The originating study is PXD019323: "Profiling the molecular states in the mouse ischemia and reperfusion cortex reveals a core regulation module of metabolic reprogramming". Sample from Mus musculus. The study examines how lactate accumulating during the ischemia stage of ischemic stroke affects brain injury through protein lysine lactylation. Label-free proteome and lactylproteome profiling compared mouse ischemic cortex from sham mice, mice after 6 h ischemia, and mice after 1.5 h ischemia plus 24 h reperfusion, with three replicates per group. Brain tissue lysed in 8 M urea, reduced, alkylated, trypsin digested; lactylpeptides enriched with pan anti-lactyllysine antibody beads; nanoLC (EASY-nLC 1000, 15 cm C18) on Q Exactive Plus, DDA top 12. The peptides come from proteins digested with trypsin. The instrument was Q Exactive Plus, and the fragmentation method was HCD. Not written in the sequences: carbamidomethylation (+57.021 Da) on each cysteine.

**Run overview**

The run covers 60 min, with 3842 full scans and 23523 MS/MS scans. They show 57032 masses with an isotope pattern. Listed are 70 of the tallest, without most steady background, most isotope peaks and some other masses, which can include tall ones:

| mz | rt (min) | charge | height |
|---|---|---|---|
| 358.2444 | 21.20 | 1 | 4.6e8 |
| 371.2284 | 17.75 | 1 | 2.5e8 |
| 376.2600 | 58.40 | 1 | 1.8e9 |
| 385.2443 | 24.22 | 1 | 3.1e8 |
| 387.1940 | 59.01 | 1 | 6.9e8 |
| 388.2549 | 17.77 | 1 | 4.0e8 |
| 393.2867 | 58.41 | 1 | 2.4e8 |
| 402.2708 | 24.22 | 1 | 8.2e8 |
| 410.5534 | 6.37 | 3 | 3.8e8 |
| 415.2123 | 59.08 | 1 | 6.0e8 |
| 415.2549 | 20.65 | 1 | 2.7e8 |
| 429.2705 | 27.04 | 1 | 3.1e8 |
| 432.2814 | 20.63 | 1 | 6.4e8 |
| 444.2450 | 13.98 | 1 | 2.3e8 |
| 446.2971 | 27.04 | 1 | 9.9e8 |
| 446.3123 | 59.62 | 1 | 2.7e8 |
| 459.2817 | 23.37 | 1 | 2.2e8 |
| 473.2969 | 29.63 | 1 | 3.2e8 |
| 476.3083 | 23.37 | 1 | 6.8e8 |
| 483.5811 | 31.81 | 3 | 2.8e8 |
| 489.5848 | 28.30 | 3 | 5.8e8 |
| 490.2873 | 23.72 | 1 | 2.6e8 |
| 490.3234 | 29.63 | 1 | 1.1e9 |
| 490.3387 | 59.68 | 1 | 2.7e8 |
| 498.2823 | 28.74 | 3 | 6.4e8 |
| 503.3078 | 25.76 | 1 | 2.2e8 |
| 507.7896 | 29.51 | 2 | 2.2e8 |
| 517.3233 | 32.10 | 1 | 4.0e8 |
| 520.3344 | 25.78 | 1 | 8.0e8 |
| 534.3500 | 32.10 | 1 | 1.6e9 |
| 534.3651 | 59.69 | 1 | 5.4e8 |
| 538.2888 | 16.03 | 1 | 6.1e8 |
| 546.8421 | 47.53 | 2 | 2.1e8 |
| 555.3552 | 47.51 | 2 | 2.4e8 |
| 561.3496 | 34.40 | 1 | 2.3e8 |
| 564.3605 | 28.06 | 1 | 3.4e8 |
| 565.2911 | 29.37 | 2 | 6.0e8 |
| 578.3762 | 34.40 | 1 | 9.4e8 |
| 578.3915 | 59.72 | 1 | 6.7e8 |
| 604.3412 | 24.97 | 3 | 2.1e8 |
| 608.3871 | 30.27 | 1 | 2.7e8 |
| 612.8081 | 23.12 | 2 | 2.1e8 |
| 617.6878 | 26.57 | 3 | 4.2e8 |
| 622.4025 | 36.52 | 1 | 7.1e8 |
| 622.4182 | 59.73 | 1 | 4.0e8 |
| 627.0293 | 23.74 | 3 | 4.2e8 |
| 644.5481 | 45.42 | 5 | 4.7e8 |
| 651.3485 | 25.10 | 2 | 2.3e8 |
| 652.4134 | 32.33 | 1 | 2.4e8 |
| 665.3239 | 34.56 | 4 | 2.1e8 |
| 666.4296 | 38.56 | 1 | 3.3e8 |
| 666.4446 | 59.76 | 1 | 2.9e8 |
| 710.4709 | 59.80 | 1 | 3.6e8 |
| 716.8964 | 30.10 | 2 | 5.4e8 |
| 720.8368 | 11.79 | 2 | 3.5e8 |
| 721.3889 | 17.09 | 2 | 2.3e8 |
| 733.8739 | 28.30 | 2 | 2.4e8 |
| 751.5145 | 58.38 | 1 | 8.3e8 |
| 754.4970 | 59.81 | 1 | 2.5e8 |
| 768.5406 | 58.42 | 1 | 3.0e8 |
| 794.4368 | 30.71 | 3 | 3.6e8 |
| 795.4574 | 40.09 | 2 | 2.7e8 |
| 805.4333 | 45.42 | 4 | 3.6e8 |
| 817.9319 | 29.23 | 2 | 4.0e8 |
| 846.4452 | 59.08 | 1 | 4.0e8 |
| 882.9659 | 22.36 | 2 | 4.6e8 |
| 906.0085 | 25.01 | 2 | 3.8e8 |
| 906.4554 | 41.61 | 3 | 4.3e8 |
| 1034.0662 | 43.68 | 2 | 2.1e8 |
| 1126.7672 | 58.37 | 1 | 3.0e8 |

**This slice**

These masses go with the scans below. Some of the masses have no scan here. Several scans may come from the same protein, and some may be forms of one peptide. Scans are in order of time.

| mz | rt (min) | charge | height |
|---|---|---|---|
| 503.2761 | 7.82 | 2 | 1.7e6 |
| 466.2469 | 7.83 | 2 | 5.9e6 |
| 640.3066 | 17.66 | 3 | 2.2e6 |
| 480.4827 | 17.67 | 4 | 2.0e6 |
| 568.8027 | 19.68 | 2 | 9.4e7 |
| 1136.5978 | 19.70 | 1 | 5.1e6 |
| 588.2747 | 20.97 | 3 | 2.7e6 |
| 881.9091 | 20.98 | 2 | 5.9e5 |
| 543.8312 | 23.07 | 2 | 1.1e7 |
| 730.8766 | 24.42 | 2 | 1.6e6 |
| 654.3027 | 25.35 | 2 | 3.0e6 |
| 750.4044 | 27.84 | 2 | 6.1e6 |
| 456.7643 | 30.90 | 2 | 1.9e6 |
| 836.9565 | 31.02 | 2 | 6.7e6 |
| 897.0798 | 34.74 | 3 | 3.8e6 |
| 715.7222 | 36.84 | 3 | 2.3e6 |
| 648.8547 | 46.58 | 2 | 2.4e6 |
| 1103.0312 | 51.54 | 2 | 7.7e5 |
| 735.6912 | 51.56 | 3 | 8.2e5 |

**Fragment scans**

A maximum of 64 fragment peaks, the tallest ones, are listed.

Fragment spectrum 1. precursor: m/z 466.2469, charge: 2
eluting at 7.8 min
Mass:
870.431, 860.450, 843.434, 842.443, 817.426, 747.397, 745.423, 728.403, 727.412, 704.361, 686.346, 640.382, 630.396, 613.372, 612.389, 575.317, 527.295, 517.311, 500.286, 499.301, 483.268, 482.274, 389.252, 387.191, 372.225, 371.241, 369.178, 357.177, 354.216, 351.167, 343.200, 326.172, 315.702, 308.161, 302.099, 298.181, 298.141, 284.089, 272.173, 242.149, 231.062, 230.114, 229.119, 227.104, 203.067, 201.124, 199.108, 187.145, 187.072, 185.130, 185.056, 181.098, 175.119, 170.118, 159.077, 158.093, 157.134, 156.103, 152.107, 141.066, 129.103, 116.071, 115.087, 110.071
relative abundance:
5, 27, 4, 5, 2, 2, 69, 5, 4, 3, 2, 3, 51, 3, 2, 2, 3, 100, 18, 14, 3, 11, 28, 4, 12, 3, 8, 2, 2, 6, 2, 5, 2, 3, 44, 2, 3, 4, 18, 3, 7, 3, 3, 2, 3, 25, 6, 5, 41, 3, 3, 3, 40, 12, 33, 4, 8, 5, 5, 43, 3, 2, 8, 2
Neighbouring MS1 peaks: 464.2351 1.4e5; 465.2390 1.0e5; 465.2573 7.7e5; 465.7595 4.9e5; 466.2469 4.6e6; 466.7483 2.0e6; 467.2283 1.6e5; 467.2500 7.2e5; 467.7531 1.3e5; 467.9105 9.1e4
Assigned peaks: {"y1": 175.12, "y2": 389.25, "y3": 517.31, "y4": 630.40, "y4++": 315.70, "y5": 745.42, "y6": 860.45, "b2": 187.07, "b3": 302.10, "y1-NH3": 158.09, "y2-H2O": 371.24, "y2-NH3": 372.23, "y3-H2O": 499.30, "y3-NH3": 500.29, "y4-H2O": 612.39, "y4-NH3": 613.37, "y5-H2O": 727.41, "y5-NH3": 728.40, "y6-H2O": 842.44, "b3-H2O": 284.09, "a2": 159.08, "internal DI-CO": 201.12, "internal DD-CO": 203.07, "internal DI": 229.12, "internal DD": 231.06, "internal IQ": 242.15, "internal QK[hydroxyisobutyryl]": 343.20, "internal DIQ": 357.18}
Sequence: ADDIQK[hydroxyisobutyryl]R
Chance of being right: 75%
Other candidates: ADDLQK[hydroxyisobutyryl]R [15%]
The sequence fits with Ile and with Leu.
Protein: Spectrin beta chain, non-erythrocytic 1 (Sptbn1, Q62261)

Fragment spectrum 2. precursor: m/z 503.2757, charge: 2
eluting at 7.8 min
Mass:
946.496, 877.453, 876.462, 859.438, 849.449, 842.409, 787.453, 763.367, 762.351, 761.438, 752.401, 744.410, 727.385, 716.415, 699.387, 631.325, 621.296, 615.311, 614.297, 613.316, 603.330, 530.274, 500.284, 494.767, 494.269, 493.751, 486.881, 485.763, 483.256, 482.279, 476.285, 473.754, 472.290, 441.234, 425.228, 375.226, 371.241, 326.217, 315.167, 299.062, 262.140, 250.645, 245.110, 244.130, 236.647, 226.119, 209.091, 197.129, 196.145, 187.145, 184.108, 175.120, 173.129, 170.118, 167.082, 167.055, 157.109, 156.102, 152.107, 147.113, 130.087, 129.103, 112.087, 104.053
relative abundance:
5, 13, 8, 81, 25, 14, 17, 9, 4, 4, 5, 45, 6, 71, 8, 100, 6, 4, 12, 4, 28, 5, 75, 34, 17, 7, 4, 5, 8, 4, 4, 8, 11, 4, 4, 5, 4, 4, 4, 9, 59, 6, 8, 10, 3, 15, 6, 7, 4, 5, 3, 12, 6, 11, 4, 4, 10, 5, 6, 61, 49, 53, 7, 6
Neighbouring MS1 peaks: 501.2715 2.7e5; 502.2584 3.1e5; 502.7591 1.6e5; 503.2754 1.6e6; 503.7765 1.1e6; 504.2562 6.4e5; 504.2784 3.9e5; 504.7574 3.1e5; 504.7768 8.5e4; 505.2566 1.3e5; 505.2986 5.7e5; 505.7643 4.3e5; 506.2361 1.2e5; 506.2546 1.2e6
Assigned peaks: {"y1": 147.11, "y2": 262.14, "y3": 375.23, "y6": 849.45, "y6++": 425.23, "b2": 371.24, "b3": 500.28, "b4": 631.33, "b5": 744.41, "b6": 859.44, "y1-H2O": 129.10, "y1-NH3": 130.09, "y2-H2O": 244.13, "b3-H2O": 482.28, "b3-NH3": 483.26, "b4-H2O": 613.32, "b4-NH3": 614.30, "b5-NH3": 727.39, "b6-NH3": 842.41, "a3": 472.29, "a4": 603.33, "a5": 716.42, "precursor-H2O++": 494.27, "precursor-NH3++": 494.77, "immonium M": 104.05, "immonium R-NH3": 112.09}
Sequence: RK[hydroxyisobutyryl]EMIDK
Chance of being right: 90%
Other candidates: -
Protein: Spectrin beta chain, non-erythrocytic 1 (Sptbn1, Q62261)

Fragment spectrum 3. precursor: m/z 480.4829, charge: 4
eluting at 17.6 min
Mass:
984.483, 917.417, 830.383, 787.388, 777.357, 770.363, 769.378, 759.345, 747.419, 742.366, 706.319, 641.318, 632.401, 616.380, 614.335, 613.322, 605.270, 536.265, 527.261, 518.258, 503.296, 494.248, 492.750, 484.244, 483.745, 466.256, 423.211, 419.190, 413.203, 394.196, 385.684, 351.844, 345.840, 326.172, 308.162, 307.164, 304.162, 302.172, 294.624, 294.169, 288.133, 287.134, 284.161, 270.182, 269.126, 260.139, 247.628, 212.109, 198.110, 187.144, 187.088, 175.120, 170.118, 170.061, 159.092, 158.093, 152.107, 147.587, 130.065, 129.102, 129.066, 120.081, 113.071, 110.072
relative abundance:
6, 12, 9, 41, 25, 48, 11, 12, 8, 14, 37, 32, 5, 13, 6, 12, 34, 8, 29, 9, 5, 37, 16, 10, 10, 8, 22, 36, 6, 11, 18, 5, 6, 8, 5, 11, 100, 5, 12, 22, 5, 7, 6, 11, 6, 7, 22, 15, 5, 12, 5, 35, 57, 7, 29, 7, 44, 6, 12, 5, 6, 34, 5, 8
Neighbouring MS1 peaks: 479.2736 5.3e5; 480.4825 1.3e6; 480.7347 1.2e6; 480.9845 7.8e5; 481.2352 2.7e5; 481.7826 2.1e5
Assigned peaks: {"y1": 175.12, "y2": 304.16, "y3": 419.19, "y4": 605.27, "y5": 706.32, "y6": 777.36, "b2": 294.17, "b2++": 147.59, "b3": 423.21, "b3++": 212.11, "b4": 494.25, "b4++": 247.63, "b5": 641.32, "b6": 770.36, "b6++": 385.68, "b7++": 492.75, "b8++": 536.27, "y1-NH3": 158.09, "y2-NH3": 287.13, "y4-NH3++": 294.62, "y6-H2O": 759.35, "y7-H2O": 830.38, "y8-H2O": 917.42, "b7-H2O++": 483.75, "b8-H2O++": 527.26, "a4": 466.26, "a5": 613.32, "a6": 742.37, "internal TW-CO": 260.14, "internal K[hydroxyisobutyryl]S-H2O": 284.16, "internal TW": 288.13, "internal K[hydroxyisobutyryl]S": 302.17, "immonium H": 110.07, "immonium F": 120.08, "immonium W": 159.09, "b7-H2O++ isotope": 484.24}
Sequence: RHEAFEK[hydroxyisobutyryl]SAATWDER
Chance of being right: 90%
Other candidates: -
Protein: Spectrin beta chain, non-erythrocytic 1 (Sptbn1, Q62261)

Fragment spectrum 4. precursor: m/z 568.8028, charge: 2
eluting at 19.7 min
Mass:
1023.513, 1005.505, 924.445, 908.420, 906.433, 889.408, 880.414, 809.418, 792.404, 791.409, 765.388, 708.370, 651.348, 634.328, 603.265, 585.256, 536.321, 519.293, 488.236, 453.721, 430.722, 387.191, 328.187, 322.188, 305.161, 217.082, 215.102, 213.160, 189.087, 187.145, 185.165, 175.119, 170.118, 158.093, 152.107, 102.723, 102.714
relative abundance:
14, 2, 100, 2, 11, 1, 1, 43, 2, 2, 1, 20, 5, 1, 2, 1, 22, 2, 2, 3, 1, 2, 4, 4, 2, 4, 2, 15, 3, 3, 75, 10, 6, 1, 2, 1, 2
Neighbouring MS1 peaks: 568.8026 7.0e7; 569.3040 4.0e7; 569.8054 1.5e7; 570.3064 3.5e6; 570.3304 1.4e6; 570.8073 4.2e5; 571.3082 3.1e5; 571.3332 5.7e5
Assigned peaks: {"y1": 175.12, "y2": 322.19, "y3": 536.32, "y4": 651.35, "y5": 708.37, "y6": 809.42, "y7": 924.45, "y8": 1023.51, "b2": 213.16, "b3": 328.19, "y1-NH3": 158.09, "y2-NH3": 305.16, "y3-NH3": 519.29, "y6-H2O": 791.41, "y7-H2O": 906.43, "y7-H2O++": 453.72, "y8-H2O": 1005.51, "a2": 185.17, "internal DT-CO": 189.09, "internal VD": 215.10, "internal DT": 217.08, "internal GDK[hydroxyisobutyryl]": 387.19, "internal TGDK[hydroxyisobutyryl]": 488.24}
Sequence: LVDTGDK[hydroxyisobutyryl]FR
Chance of being right: 90%
Other candidates: -
Protein: Spectrin beta chain, non-erythrocytic 1 (Sptbn1, Q62261)

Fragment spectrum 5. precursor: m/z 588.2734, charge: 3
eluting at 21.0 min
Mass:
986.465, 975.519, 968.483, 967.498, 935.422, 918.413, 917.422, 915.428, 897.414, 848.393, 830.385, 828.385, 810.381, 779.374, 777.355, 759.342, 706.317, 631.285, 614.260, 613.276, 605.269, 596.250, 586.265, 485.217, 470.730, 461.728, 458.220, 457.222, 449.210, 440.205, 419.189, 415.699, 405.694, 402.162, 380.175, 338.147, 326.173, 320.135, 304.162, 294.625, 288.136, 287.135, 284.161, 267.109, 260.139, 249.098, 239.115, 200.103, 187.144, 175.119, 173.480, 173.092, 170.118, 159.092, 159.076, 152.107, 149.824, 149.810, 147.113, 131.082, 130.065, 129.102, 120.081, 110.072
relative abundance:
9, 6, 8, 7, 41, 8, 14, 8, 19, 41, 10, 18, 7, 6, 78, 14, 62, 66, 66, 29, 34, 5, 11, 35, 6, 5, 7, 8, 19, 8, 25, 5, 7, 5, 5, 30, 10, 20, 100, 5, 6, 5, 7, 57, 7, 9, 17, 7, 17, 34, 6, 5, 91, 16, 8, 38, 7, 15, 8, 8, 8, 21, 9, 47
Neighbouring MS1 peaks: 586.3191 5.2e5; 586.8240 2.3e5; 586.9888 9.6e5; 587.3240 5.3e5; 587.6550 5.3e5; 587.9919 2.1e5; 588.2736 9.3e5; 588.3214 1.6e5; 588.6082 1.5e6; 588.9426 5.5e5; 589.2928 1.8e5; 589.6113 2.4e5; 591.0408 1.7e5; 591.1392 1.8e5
Relative to scan 3, this peptide measures about 156.10 Da lighter. The peaks in common include scan 3's y1, y2, y3, y4, y5 and y6. Shifted by that mass, divided by the ion's charge: scan 3's b3 to 267.11 (b2 here), b4 to 338.15 (b3 here), b5 to 485.22 (b4 here), b6 to 614.26 (b5 here), b8++ to 458.22 (b7++ here).
Assigned peaks: {"y1": 175.12, "y2": 304.16, "y3": 419.19, "y4": 605.27, "y5": 706.32, "y6": 777.36, "y7": 848.39, "y8": 935.42, "b2": 267.11, "b3": 338.15, "b4": 485.22, "b5": 614.26, "b6": 828.39, "b7": 915.43, "b7++": 458.22, "b8": 986.47, "y2-NH3": 287.14, "y3-NH3": 402.16, "y4-NH3++": 294.63, "y6-H2O": 759.34, "y6-H2O++": 380.18, "y7-H2O": 830.39, "y10-NH3++": 631.29, "b2-H2O": 249.10, "b3-H2O": 320.14, "b5-H2O": 596.25, "b6-H2O": 810.38, "b6-H2O++": 405.69, "b7-H2O": 897.41, "b7-H2O++": 449.21, "a2": 239.12, "a4": 457.22, "a5": 586.27, "internal SA-CO": 131.08, "internal SA": 159.08, "internal AT": 173.09, "internal TW-CO": 260.14, "internal TW": 288.14, "immonium H": 110.07, "immonium F": 120.08, "immonium W": 159.09}
Sequence: HEAFEK[hydroxyisobutyryl]SAATWDER
Chance of being right: 90%
Other candidates: -
Protein: Spectrin beta chain, non-erythrocytic 1 (Sptbn1, Q62261)

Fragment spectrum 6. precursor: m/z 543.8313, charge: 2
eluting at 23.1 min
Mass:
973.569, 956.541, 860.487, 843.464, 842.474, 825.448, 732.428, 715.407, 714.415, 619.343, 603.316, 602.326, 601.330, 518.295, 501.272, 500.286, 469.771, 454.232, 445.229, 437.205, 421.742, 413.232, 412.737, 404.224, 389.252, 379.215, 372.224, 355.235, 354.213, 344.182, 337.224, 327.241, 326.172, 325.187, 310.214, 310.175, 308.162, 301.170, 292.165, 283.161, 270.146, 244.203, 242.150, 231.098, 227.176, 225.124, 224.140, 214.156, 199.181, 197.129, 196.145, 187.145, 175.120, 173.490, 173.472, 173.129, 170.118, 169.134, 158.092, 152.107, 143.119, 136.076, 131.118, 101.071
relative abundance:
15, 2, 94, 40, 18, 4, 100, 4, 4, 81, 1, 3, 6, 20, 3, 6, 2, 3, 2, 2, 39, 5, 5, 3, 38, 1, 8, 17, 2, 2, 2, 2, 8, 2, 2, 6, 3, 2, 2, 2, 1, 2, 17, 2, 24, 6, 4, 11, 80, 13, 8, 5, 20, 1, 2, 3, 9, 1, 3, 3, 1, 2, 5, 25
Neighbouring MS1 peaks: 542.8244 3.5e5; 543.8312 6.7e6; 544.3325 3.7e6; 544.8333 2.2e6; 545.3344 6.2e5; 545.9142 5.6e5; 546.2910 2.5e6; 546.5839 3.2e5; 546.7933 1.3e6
Assigned peaks: {"y1": 175.12, "y2": 389.25, "y3": 518.30, "y4": 619.34, "y4++": 310.18, "y5": 732.43, "y6": 860.49, "y7": 973.57, "b2": 227.18, "b3": 355.24, "y1-NH3": 158.09, "y2-NH3": 372.22, "y3-H2O": 500.29, "y3-NH3": 501.27, "y4-H2O": 601.33, "y4-H2O++": 301.17, "y5-H2O": 714.42, "y5-NH3": 715.41, "y6-H2O": 842.47, "y6-NH3": 843.46, "y6-H2O++": 421.74, "y7-NH3": 956.54, "b3-H2O": 337.22, "a2": 199.18, "a3": 327.24, "internal LQ-CO": 214.16, "internal TE": 231.10, "internal LQ": 242.15, "internal EK[hydroxyisobutyryl]-H2O": 326.17, "internal EK[hydroxyisobutyryl]": 344.18, "internal TEK[hydroxyisobutyryl]": 445.23, "immonium Q": 101.07}
Sequence: LLQLTEK[hydroxyisobutyryl]R
Chance of being right: 90%
Other candidates: -
Protein: Spectrin beta chain, non-erythrocytic 1 (Sptbn1, Q62261)

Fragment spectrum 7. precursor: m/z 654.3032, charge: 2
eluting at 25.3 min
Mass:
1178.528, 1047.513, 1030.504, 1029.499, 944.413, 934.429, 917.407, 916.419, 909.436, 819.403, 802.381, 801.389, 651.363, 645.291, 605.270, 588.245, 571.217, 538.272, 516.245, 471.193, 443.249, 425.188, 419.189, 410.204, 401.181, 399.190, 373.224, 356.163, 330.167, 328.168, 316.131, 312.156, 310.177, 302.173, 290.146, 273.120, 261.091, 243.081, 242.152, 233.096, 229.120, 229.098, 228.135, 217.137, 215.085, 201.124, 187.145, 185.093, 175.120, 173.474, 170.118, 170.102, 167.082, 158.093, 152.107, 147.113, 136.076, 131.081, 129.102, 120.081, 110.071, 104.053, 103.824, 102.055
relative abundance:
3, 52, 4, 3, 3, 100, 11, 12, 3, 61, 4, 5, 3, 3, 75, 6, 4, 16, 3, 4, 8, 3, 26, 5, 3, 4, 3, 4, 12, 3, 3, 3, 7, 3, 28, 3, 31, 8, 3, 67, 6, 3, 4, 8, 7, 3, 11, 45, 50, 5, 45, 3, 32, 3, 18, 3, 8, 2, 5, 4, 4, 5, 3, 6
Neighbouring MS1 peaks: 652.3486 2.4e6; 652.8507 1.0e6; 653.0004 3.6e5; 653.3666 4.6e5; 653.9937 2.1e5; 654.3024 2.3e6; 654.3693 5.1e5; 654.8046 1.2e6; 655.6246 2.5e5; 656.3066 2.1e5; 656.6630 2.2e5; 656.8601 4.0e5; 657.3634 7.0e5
Assigned peaks: {"y1": 175.12, "y2": 290.15, "y3": 419.19, "y4": 605.27, "y5": 819.40, "y5++": 410.20, "y6": 934.43, "y7": 1047.51, "b2": 261.09, "y1-NH3": 158.09, "y2-NH3": 273.12, "y3-H2O": 401.18, "y4-NH3": 588.25, "y5-H2O": 801.39, "y5-NH3": 802.38, "y6-H2O": 916.42, "y6-NH3": 917.41, "y7-H2O": 1029.50, "b2-H2O": 243.08, "b3-H2O": 356.16, "b4-H2O": 471.19, "a1": 102.06, "a2": 233.10, "precursor-H2O++": 645.29, "internal ID-CO": 201.12, "internal ID": 229.12, "internal DK[hydroxyisobutyryl]-CO": 302.17, "internal WE": 316.13, "internal DK[hydroxyisobutyryl]": 330.17, "internal IDK[hydroxyisobutyryl]": 443.25, "internal DK[hydroxyisobutyryl]W": 516.25, "immonium M": 104.05, "y7-H2O isotope": 1030.50}
Sequence: EMIDK[hydroxyisobutyryl]WEDR
Chance of being right: 90%
Other candidates: -
Protein: Spectrin beta chain, non-erythrocytic 1 (Sptbn1, Q62261)

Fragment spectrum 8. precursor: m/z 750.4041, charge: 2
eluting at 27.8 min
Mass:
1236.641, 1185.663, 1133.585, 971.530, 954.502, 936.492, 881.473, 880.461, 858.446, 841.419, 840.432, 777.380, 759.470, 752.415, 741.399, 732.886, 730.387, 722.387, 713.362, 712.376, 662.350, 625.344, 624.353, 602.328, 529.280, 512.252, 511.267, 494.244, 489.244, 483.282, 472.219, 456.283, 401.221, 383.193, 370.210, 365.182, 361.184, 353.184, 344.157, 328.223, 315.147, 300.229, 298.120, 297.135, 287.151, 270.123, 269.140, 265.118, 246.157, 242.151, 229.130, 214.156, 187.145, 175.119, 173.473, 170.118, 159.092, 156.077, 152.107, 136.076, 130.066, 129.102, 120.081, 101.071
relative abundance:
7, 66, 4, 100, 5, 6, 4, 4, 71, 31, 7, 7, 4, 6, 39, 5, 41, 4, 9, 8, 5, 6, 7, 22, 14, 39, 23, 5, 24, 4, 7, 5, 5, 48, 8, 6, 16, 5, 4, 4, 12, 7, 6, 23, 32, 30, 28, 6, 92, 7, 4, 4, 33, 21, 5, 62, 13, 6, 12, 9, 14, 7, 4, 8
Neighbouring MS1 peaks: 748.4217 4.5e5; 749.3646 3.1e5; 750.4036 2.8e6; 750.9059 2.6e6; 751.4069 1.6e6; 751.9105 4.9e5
Assigned peaks: {"y1": 175.12, "y2": 246.16, "y3": 361.18, "y4": 489.24, "y5": 602.33, "y6": 730.39, "y7": 858.45, "y8": 971.53, "y9": 1185.66, "b2": 315.15, "b3": 529.28, "y2-NH3": 229.13, "y3-NH3": 344.16, "y4-NH3": 472.22, "y6-H2O": 712.38, "y6-NH3": 713.36, "y7-H2O": 840.43, "y7-NH3": 841.42, "y8-NH3": 954.50, "b2-H2O": 297.14, "b2-NH3": 298.12, "b3-H2O": 511.27, "b3-NH3": 512.25, "b4-H2O": 624.35, "b5-H2O": 752.42, "b9-H2O": 1236.64, "a1": 101.07, "a2": 287.15, "precursor-H2O++": 741.40, "internal LQ-CO": 214.16, "internal LQ": 242.15, "internal K[hydroxyisobutyryl]L-CO": 300.23, "internal K[hydroxyisobutyryl]L": 328.22, "internal LQQ": 370.21, "internal WK[hydroxyisobutyryl]": 401.22, "internal K[hydroxyisobutyryl]LQ": 456.28, "immonium W": 159.09}
Sequence: QWK[hydroxyisobutyryl]LQQIQDAR
Chance of being right: 90%
Other candidates: -
Protein: Protein rogdi homolog (Rogdi, Q3TDK6)

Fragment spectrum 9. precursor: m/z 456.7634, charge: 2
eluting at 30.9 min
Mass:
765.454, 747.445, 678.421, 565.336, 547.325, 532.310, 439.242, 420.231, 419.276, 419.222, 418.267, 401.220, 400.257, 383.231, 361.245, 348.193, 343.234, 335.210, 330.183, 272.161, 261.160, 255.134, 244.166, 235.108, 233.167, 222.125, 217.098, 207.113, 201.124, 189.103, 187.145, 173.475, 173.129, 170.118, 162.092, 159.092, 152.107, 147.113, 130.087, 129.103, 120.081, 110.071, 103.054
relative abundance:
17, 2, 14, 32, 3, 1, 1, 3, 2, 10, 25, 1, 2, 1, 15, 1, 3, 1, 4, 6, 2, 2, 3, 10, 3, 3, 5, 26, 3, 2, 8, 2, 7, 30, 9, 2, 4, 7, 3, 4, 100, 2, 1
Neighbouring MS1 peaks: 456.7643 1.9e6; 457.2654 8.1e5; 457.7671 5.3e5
Assigned peaks: {"y1": 147.11, "y2": 361.25, "y3": 418.27, "y4": 565.34, "y5": 678.42, "y6": 765.45, "y6++": 383.23, "b2": 235.11, "b3": 348.19, "y1-H2O": 129.10, "y1-NH3": 130.09, "y2-H2O": 343.23, "y3-H2O": 400.26, "y4-H2O": 547.33, "y6-H2O": 747.45, "b2-H2O": 217.10, "b3-H2O": 330.18, "a2": 207.11, "internal SL-CO": 173.13, "internal SL": 201.12, "internal LF-CO": 233.17, "internal GK[hydroxyisobutyryl]-CO": 244.17, "internal LF": 261.16, "internal GK[hydroxyisobutyryl]": 272.16, "immonium F": 120.08}
Sequence: FSLFGK[hydroxyisobutyryl]K
Chance of being right: 90%
Other candidates: -
Protein: Spectrin beta chain, non-erythrocytic 1 (Sptbn1, Q62261)

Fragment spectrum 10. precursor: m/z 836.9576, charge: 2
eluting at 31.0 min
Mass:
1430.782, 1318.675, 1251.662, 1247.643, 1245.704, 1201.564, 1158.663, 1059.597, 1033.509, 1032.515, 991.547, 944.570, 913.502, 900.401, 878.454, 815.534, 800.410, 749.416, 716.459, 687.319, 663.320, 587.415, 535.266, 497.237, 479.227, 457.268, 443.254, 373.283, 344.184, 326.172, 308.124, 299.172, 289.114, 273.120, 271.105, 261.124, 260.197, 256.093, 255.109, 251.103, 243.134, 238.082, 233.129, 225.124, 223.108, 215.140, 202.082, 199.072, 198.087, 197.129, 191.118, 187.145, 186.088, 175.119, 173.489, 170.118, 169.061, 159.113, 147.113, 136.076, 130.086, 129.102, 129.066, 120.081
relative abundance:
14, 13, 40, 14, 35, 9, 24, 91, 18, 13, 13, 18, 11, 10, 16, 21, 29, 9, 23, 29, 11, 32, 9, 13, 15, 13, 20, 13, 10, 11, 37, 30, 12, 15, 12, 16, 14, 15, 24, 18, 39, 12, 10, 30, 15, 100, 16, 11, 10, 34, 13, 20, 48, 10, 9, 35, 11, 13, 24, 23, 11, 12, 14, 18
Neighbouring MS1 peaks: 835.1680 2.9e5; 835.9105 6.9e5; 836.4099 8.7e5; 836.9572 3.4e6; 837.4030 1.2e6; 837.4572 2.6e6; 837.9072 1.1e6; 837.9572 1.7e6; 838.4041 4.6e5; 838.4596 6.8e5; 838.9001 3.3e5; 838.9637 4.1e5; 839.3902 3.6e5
Assigned peaks: {"y1": 147.11, "y2": 260.20, "y3": 373.28, "y4": 587.42, "y5": 716.46, "y6": 815.53, "y7": 944.57, "y8": 1059.60, "y9": 1158.66, "y10": 1245.70, "y12": 1430.78, "b2": 243.13, "y1-H2O": 129.10, "y1-NH3": 130.09, "b2-H2O": 225.12, "b5-H2O": 497.24, "a2": 215.14, "internal GQS-H2O": 255.11, "internal GQS": 273.12, "internal IGQ": 299.17, "internal VEK[hydroxyisobutyryl]": 443.25, "internal EK[hydroxyisobutyryl]L": 457.27}
Sequence: EIGQSVDEVEK[hydroxyisobutyryl]LIK
Chance of being right: 90%
Other candidates: -
Protein: Spectrin beta chain, non-erythrocytic 1 (Sptbn1, Q62261)

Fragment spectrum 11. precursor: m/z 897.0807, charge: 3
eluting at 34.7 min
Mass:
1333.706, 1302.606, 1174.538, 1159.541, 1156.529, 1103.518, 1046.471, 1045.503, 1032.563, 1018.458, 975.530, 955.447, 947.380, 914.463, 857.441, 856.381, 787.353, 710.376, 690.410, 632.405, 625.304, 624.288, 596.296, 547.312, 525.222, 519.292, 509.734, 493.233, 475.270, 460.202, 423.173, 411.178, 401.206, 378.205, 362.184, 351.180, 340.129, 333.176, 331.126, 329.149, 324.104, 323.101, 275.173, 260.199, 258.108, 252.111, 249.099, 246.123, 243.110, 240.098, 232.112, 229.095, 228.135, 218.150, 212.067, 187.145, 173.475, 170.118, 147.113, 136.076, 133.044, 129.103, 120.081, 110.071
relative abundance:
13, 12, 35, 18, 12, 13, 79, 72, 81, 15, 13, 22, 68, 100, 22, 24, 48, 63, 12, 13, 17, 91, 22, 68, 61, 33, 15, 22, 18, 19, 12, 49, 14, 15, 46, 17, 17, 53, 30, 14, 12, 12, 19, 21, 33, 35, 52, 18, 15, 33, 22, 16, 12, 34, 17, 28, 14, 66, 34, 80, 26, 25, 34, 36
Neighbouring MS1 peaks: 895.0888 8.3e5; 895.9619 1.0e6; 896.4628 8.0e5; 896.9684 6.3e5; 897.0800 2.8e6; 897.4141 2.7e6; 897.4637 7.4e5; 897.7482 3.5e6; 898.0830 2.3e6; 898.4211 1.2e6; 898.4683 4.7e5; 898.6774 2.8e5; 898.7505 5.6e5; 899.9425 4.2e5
Assigned peaks: {"y1": 147.11, "y2": 218.15, "y3": 333.18, "y4": 547.31, "y5": 710.38, "y6": 857.44, "y7": 914.46, "y8": 1045.50, "y9": 1174.54, "y10": 1302.61, "b3": 411.18, "b4": 525.22, "b5": 624.29, "b6": 787.35, "b7": 947.38, "b9": 1159.54, "y1-H2O": 129.10, "y9-H2O": 1156.53, "a2": 246.12, "a5": 596.30, "internal IN": 228.14, "internal NN": 229.10, "internal QE-H2O": 240.10, "internal NQ": 243.11, "internal HN": 252.11, "internal QE": 258.11, "internal YC": 324.10, "internal HNV": 351.18, "internal YK[hydroxyisobutyryl]": 378.21, "internal K[hydroxyisobutyryl]DA": 401.21, "internal VYC": 423.17, "internal YK[hydroxyisobutyryl]D": 493.23, "immonium H": 110.07, "immonium F": 120.08, "immonium C(cam)": 133.04, "immonium Y": 136.08}
Sequence: SWHNVYCVINNQEMGFYK[hydroxyisobutyryl]DAK
Chance of being right: 90%
Other candidates: -
Protein: Spectrin beta chain, non-erythrocytic 1 (Sptbn1, Q62261)

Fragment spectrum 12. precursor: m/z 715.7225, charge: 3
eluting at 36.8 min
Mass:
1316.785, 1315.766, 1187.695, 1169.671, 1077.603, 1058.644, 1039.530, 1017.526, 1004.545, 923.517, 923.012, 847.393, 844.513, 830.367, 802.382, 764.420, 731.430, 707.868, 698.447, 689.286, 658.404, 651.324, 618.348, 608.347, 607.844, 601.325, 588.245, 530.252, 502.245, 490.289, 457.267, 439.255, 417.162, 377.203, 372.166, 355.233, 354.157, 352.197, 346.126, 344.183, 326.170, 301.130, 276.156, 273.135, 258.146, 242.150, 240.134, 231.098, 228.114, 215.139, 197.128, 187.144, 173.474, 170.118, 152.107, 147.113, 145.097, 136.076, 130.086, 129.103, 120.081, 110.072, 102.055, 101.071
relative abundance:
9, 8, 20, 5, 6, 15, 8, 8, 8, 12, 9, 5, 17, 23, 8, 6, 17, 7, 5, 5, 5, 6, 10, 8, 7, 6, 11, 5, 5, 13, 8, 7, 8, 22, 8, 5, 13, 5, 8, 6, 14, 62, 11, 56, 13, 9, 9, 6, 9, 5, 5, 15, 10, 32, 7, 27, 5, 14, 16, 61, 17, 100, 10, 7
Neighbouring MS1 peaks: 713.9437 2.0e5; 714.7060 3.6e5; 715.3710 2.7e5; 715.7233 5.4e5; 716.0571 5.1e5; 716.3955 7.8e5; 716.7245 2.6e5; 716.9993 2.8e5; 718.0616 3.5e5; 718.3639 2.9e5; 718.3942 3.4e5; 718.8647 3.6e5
Assigned peaks: {"y1": 147.11, "y2": 276.16, "y3": 377.20, "y4": 490.29, "y5": 618.35, "y6": 731.43, "y7": 844.51, "y8": 1058.64, "y9": 1187.70, "y10": 1315.77, "y10++": 658.40, "y15++": 923.01, "y16++": 1004.55, "b2": 301.13, "b3": 372.17, "b5": 588.25, "b7": 830.37, "b10++": 651.32, "b11++": 707.87, "y1-H2O": 129.10, "y1-NH3": 130.09, "y2-H2O": 258.15, "y5-NH3": 601.33, "y9-H2O": 1169.67, "b3-H2O": 354.16, "a2": 273.14, "internal LT-CO": 187.14, "internal LT-H2O": 197.13, "internal LT": 215.14, "internal TE": 231.10, "internal LQ": 242.15, "internal EK[hydroxyisobutyryl]-H2O": 326.17, "internal EK[hydroxyisobutyryl]": 344.18, "internal SEE": 346.13, "internal LLQ": 355.23, "internal ASEE": 417.16, "internal EK[hydroxyisobutyryl]L-H2O": 439.26, "internal EK[hydroxyisobutyryl]L": 457.27, "immonium Q": 101.07, "immonium E": 102.06, "immonium H": 110.07, "immonium Y": 136.08, "y15++ isotope": 923.52}
Sequence: HYASEEIKEK[hydroxyisobutyryl]LLQLTEK
Chance of being right: 90%
Other candidates: -
Protein: Spectrin beta chain, non-erythrocytic 1 (Sptbn1, Q62261)

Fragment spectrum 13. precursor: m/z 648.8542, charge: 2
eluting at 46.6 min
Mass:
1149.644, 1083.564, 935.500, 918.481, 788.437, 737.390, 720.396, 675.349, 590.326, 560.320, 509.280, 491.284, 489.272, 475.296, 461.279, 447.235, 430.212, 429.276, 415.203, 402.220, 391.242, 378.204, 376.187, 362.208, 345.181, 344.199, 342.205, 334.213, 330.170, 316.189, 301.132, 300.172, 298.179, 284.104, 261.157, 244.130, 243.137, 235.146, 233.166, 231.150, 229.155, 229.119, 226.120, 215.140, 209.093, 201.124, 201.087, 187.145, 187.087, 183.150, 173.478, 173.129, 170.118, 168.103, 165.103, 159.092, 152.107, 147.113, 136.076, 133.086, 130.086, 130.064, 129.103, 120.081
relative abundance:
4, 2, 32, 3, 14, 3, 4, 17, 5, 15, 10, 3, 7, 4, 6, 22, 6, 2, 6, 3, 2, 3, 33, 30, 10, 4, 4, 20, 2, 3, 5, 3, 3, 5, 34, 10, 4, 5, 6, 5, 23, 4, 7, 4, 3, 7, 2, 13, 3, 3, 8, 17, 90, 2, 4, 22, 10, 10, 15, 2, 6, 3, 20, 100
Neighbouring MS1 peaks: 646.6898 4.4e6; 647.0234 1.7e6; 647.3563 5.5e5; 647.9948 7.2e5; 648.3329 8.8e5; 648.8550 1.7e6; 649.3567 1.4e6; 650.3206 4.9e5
Assigned peaks: {"y1": 147.11, "y2": 261.16, "y3": 447.24, "y4": 560.32, "y5": 675.35, "y6": 788.44, "y7": 935.50, "y8": 1149.64, "b2": 362.21, "b3": 509.28, "b5": 737.39, "y1-H2O": 129.10, "y1-NH3": 130.09, "y2-NH3": 244.13, "y3-NH3": 430.21, "y7-NH3": 918.48, "b2-H2O": 344.20, "b2-NH3": 345.18, "a2": 334.21, "internal LD-CO": 201.12, "internal LD": 229.12, "internal LW": 300.17, "internal WN": 301.13, "internal LDL": 342.21, "internal FLD": 376.19, "internal DLW": 415.20, "internal K[hydroxyisobutyryl]FL": 475.30, "internal FLDL": 489.27, "immonium F": 120.08, "immonium W": 159.09}
Sequence: FK[hydroxyisobutyryl]FLDLWNK
Chance of being right: 90%
Other candidates: -
Protein: DCN1-like protein 1 (Dcun1d1, Q9QZ73)

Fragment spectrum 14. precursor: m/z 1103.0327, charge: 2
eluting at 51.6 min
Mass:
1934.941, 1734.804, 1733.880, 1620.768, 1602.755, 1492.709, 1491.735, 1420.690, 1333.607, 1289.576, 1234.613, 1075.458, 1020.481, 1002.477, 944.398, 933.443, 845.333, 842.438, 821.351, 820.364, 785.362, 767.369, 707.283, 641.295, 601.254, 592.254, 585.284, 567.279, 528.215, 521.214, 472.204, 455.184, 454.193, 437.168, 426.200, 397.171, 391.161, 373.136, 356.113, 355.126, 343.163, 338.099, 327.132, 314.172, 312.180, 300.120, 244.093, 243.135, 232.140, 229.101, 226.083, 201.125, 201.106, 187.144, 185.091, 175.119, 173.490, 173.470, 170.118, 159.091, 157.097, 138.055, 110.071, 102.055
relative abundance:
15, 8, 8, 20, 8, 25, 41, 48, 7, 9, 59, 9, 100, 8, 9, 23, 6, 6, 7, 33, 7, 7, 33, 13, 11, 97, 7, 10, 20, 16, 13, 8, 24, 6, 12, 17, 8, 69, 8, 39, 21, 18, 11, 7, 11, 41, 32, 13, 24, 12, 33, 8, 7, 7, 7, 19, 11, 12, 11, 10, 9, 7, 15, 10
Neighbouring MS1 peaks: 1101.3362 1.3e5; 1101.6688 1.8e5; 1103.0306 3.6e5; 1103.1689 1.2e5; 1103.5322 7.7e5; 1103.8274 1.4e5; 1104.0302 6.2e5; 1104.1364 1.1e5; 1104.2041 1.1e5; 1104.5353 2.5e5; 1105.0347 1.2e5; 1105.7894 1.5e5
Assigned peaks: {"y1": 175.12, "y2": 232.14, "y4": 521.21, "y5": 592.25, "y6": 707.28, "y7": 820.36, "y8": 933.44, "y9": 1020.48, "y10": 1234.61, "y11": 1420.69, "y12": 1491.74, "y13": 1620.77, "b2": 244.09, "b3": 373.14, "b4": 472.20, "b5": 585.28, "b7": 785.36, "y9-H2O": 1002.48, "y13-H2O": 1602.76, "b2-H2O": 226.08, "b3-H2O": 355.13, "b3-NH3": 356.11, "b4-H2O": 454.19, "b4-NH3": 455.18, "b5-H2O": 567.28, "a1": 102.06, "internal SL": 201.13, "internal LE": 243.14, "internal LEA": 314.17, "internal NEV": 343.16, "immonium W": 159.09}
Sequence: ENEVLEAWK[hydroxyisobutyryl]SLLDACEGR
Chance of being right: 90%
Other candidates: -
Protein: Spectrin beta chain, non-erythrocytic 1 (Sptbn1, Q62261)

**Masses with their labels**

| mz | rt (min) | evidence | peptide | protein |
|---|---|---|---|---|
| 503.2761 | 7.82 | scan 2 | RK[hydroxyisobutyryl]EMIDK | Sptbn1 |
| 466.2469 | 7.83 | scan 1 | ADDIQK[hydroxyisobutyryl]R (I or L uncertain) | Sptbn1 |
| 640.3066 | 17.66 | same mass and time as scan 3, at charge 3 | RHEAFEK[hydroxyisobutyryl]SAATWDER | Sptbn1 |
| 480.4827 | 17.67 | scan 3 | RHEAFEK[hydroxyisobutyryl]SAATWDER | Sptbn1 |
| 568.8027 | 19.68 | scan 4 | LVDTGDK[hydroxyisobutyryl]FR | Sptbn1 |
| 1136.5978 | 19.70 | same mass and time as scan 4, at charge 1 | LVDTGDK[hydroxyisobutyryl]FR | Sptbn1 |
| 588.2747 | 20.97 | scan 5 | HEAFEK[hydroxyisobutyryl]SAATWDER | Sptbn1 |
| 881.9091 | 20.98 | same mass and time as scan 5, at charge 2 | HEAFEK[hydroxyisobutyryl]SAATWDER | Sptbn1 |
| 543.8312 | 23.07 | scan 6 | LLQLTEK[hydroxyisobutyryl]R | Sptbn1 |
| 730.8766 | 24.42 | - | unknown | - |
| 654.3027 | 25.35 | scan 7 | EMIDK[hydroxyisobutyryl]WEDR | Sptbn1 |
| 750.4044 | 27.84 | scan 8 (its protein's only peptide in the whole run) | QWK[hydroxyisobutyryl]LQQIQDAR | Rogdi (rests on one peptide) |
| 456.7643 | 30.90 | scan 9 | FSLFGK[hydroxyisobutyryl]K | Sptbn1 |
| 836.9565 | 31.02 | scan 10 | EIGQSVDEVEK[hydroxyisobutyryl]LIK | Sptbn1 |
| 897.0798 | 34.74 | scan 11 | SWHNVYCVINNQEMGFYK[hydroxyisobutyryl]DAK | Sptbn1 |
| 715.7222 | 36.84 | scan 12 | HYASEEIKEK[hydroxyisobutyryl]LLQLTEK | Sptbn1 |
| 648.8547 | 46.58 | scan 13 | FK[hydroxyisobutyryl]FLDLWNK | Dcun1d1 |
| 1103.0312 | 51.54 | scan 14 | ENEVLEAWK[hydroxyisobutyryl]SLLDACEGR | Sptbn1 |
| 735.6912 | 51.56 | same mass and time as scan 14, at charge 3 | ENEVLEAWK[hydroxyisobutyryl]SLLDACEGR | Sptbn1 |

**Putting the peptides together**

- Scans 1, 2, 3, 4, 5, 6, 7, 9, 10, 11, 12 and 14: 12 peptides of Spectrin beta chain, non-erythrocytic 1 (Sptbn1, Q62261). These scans cover residues 1879-1903, 1907-1915, 1982-2009, 2044-2072, 2220-2240 and 2356-2362 of its 2363 residues.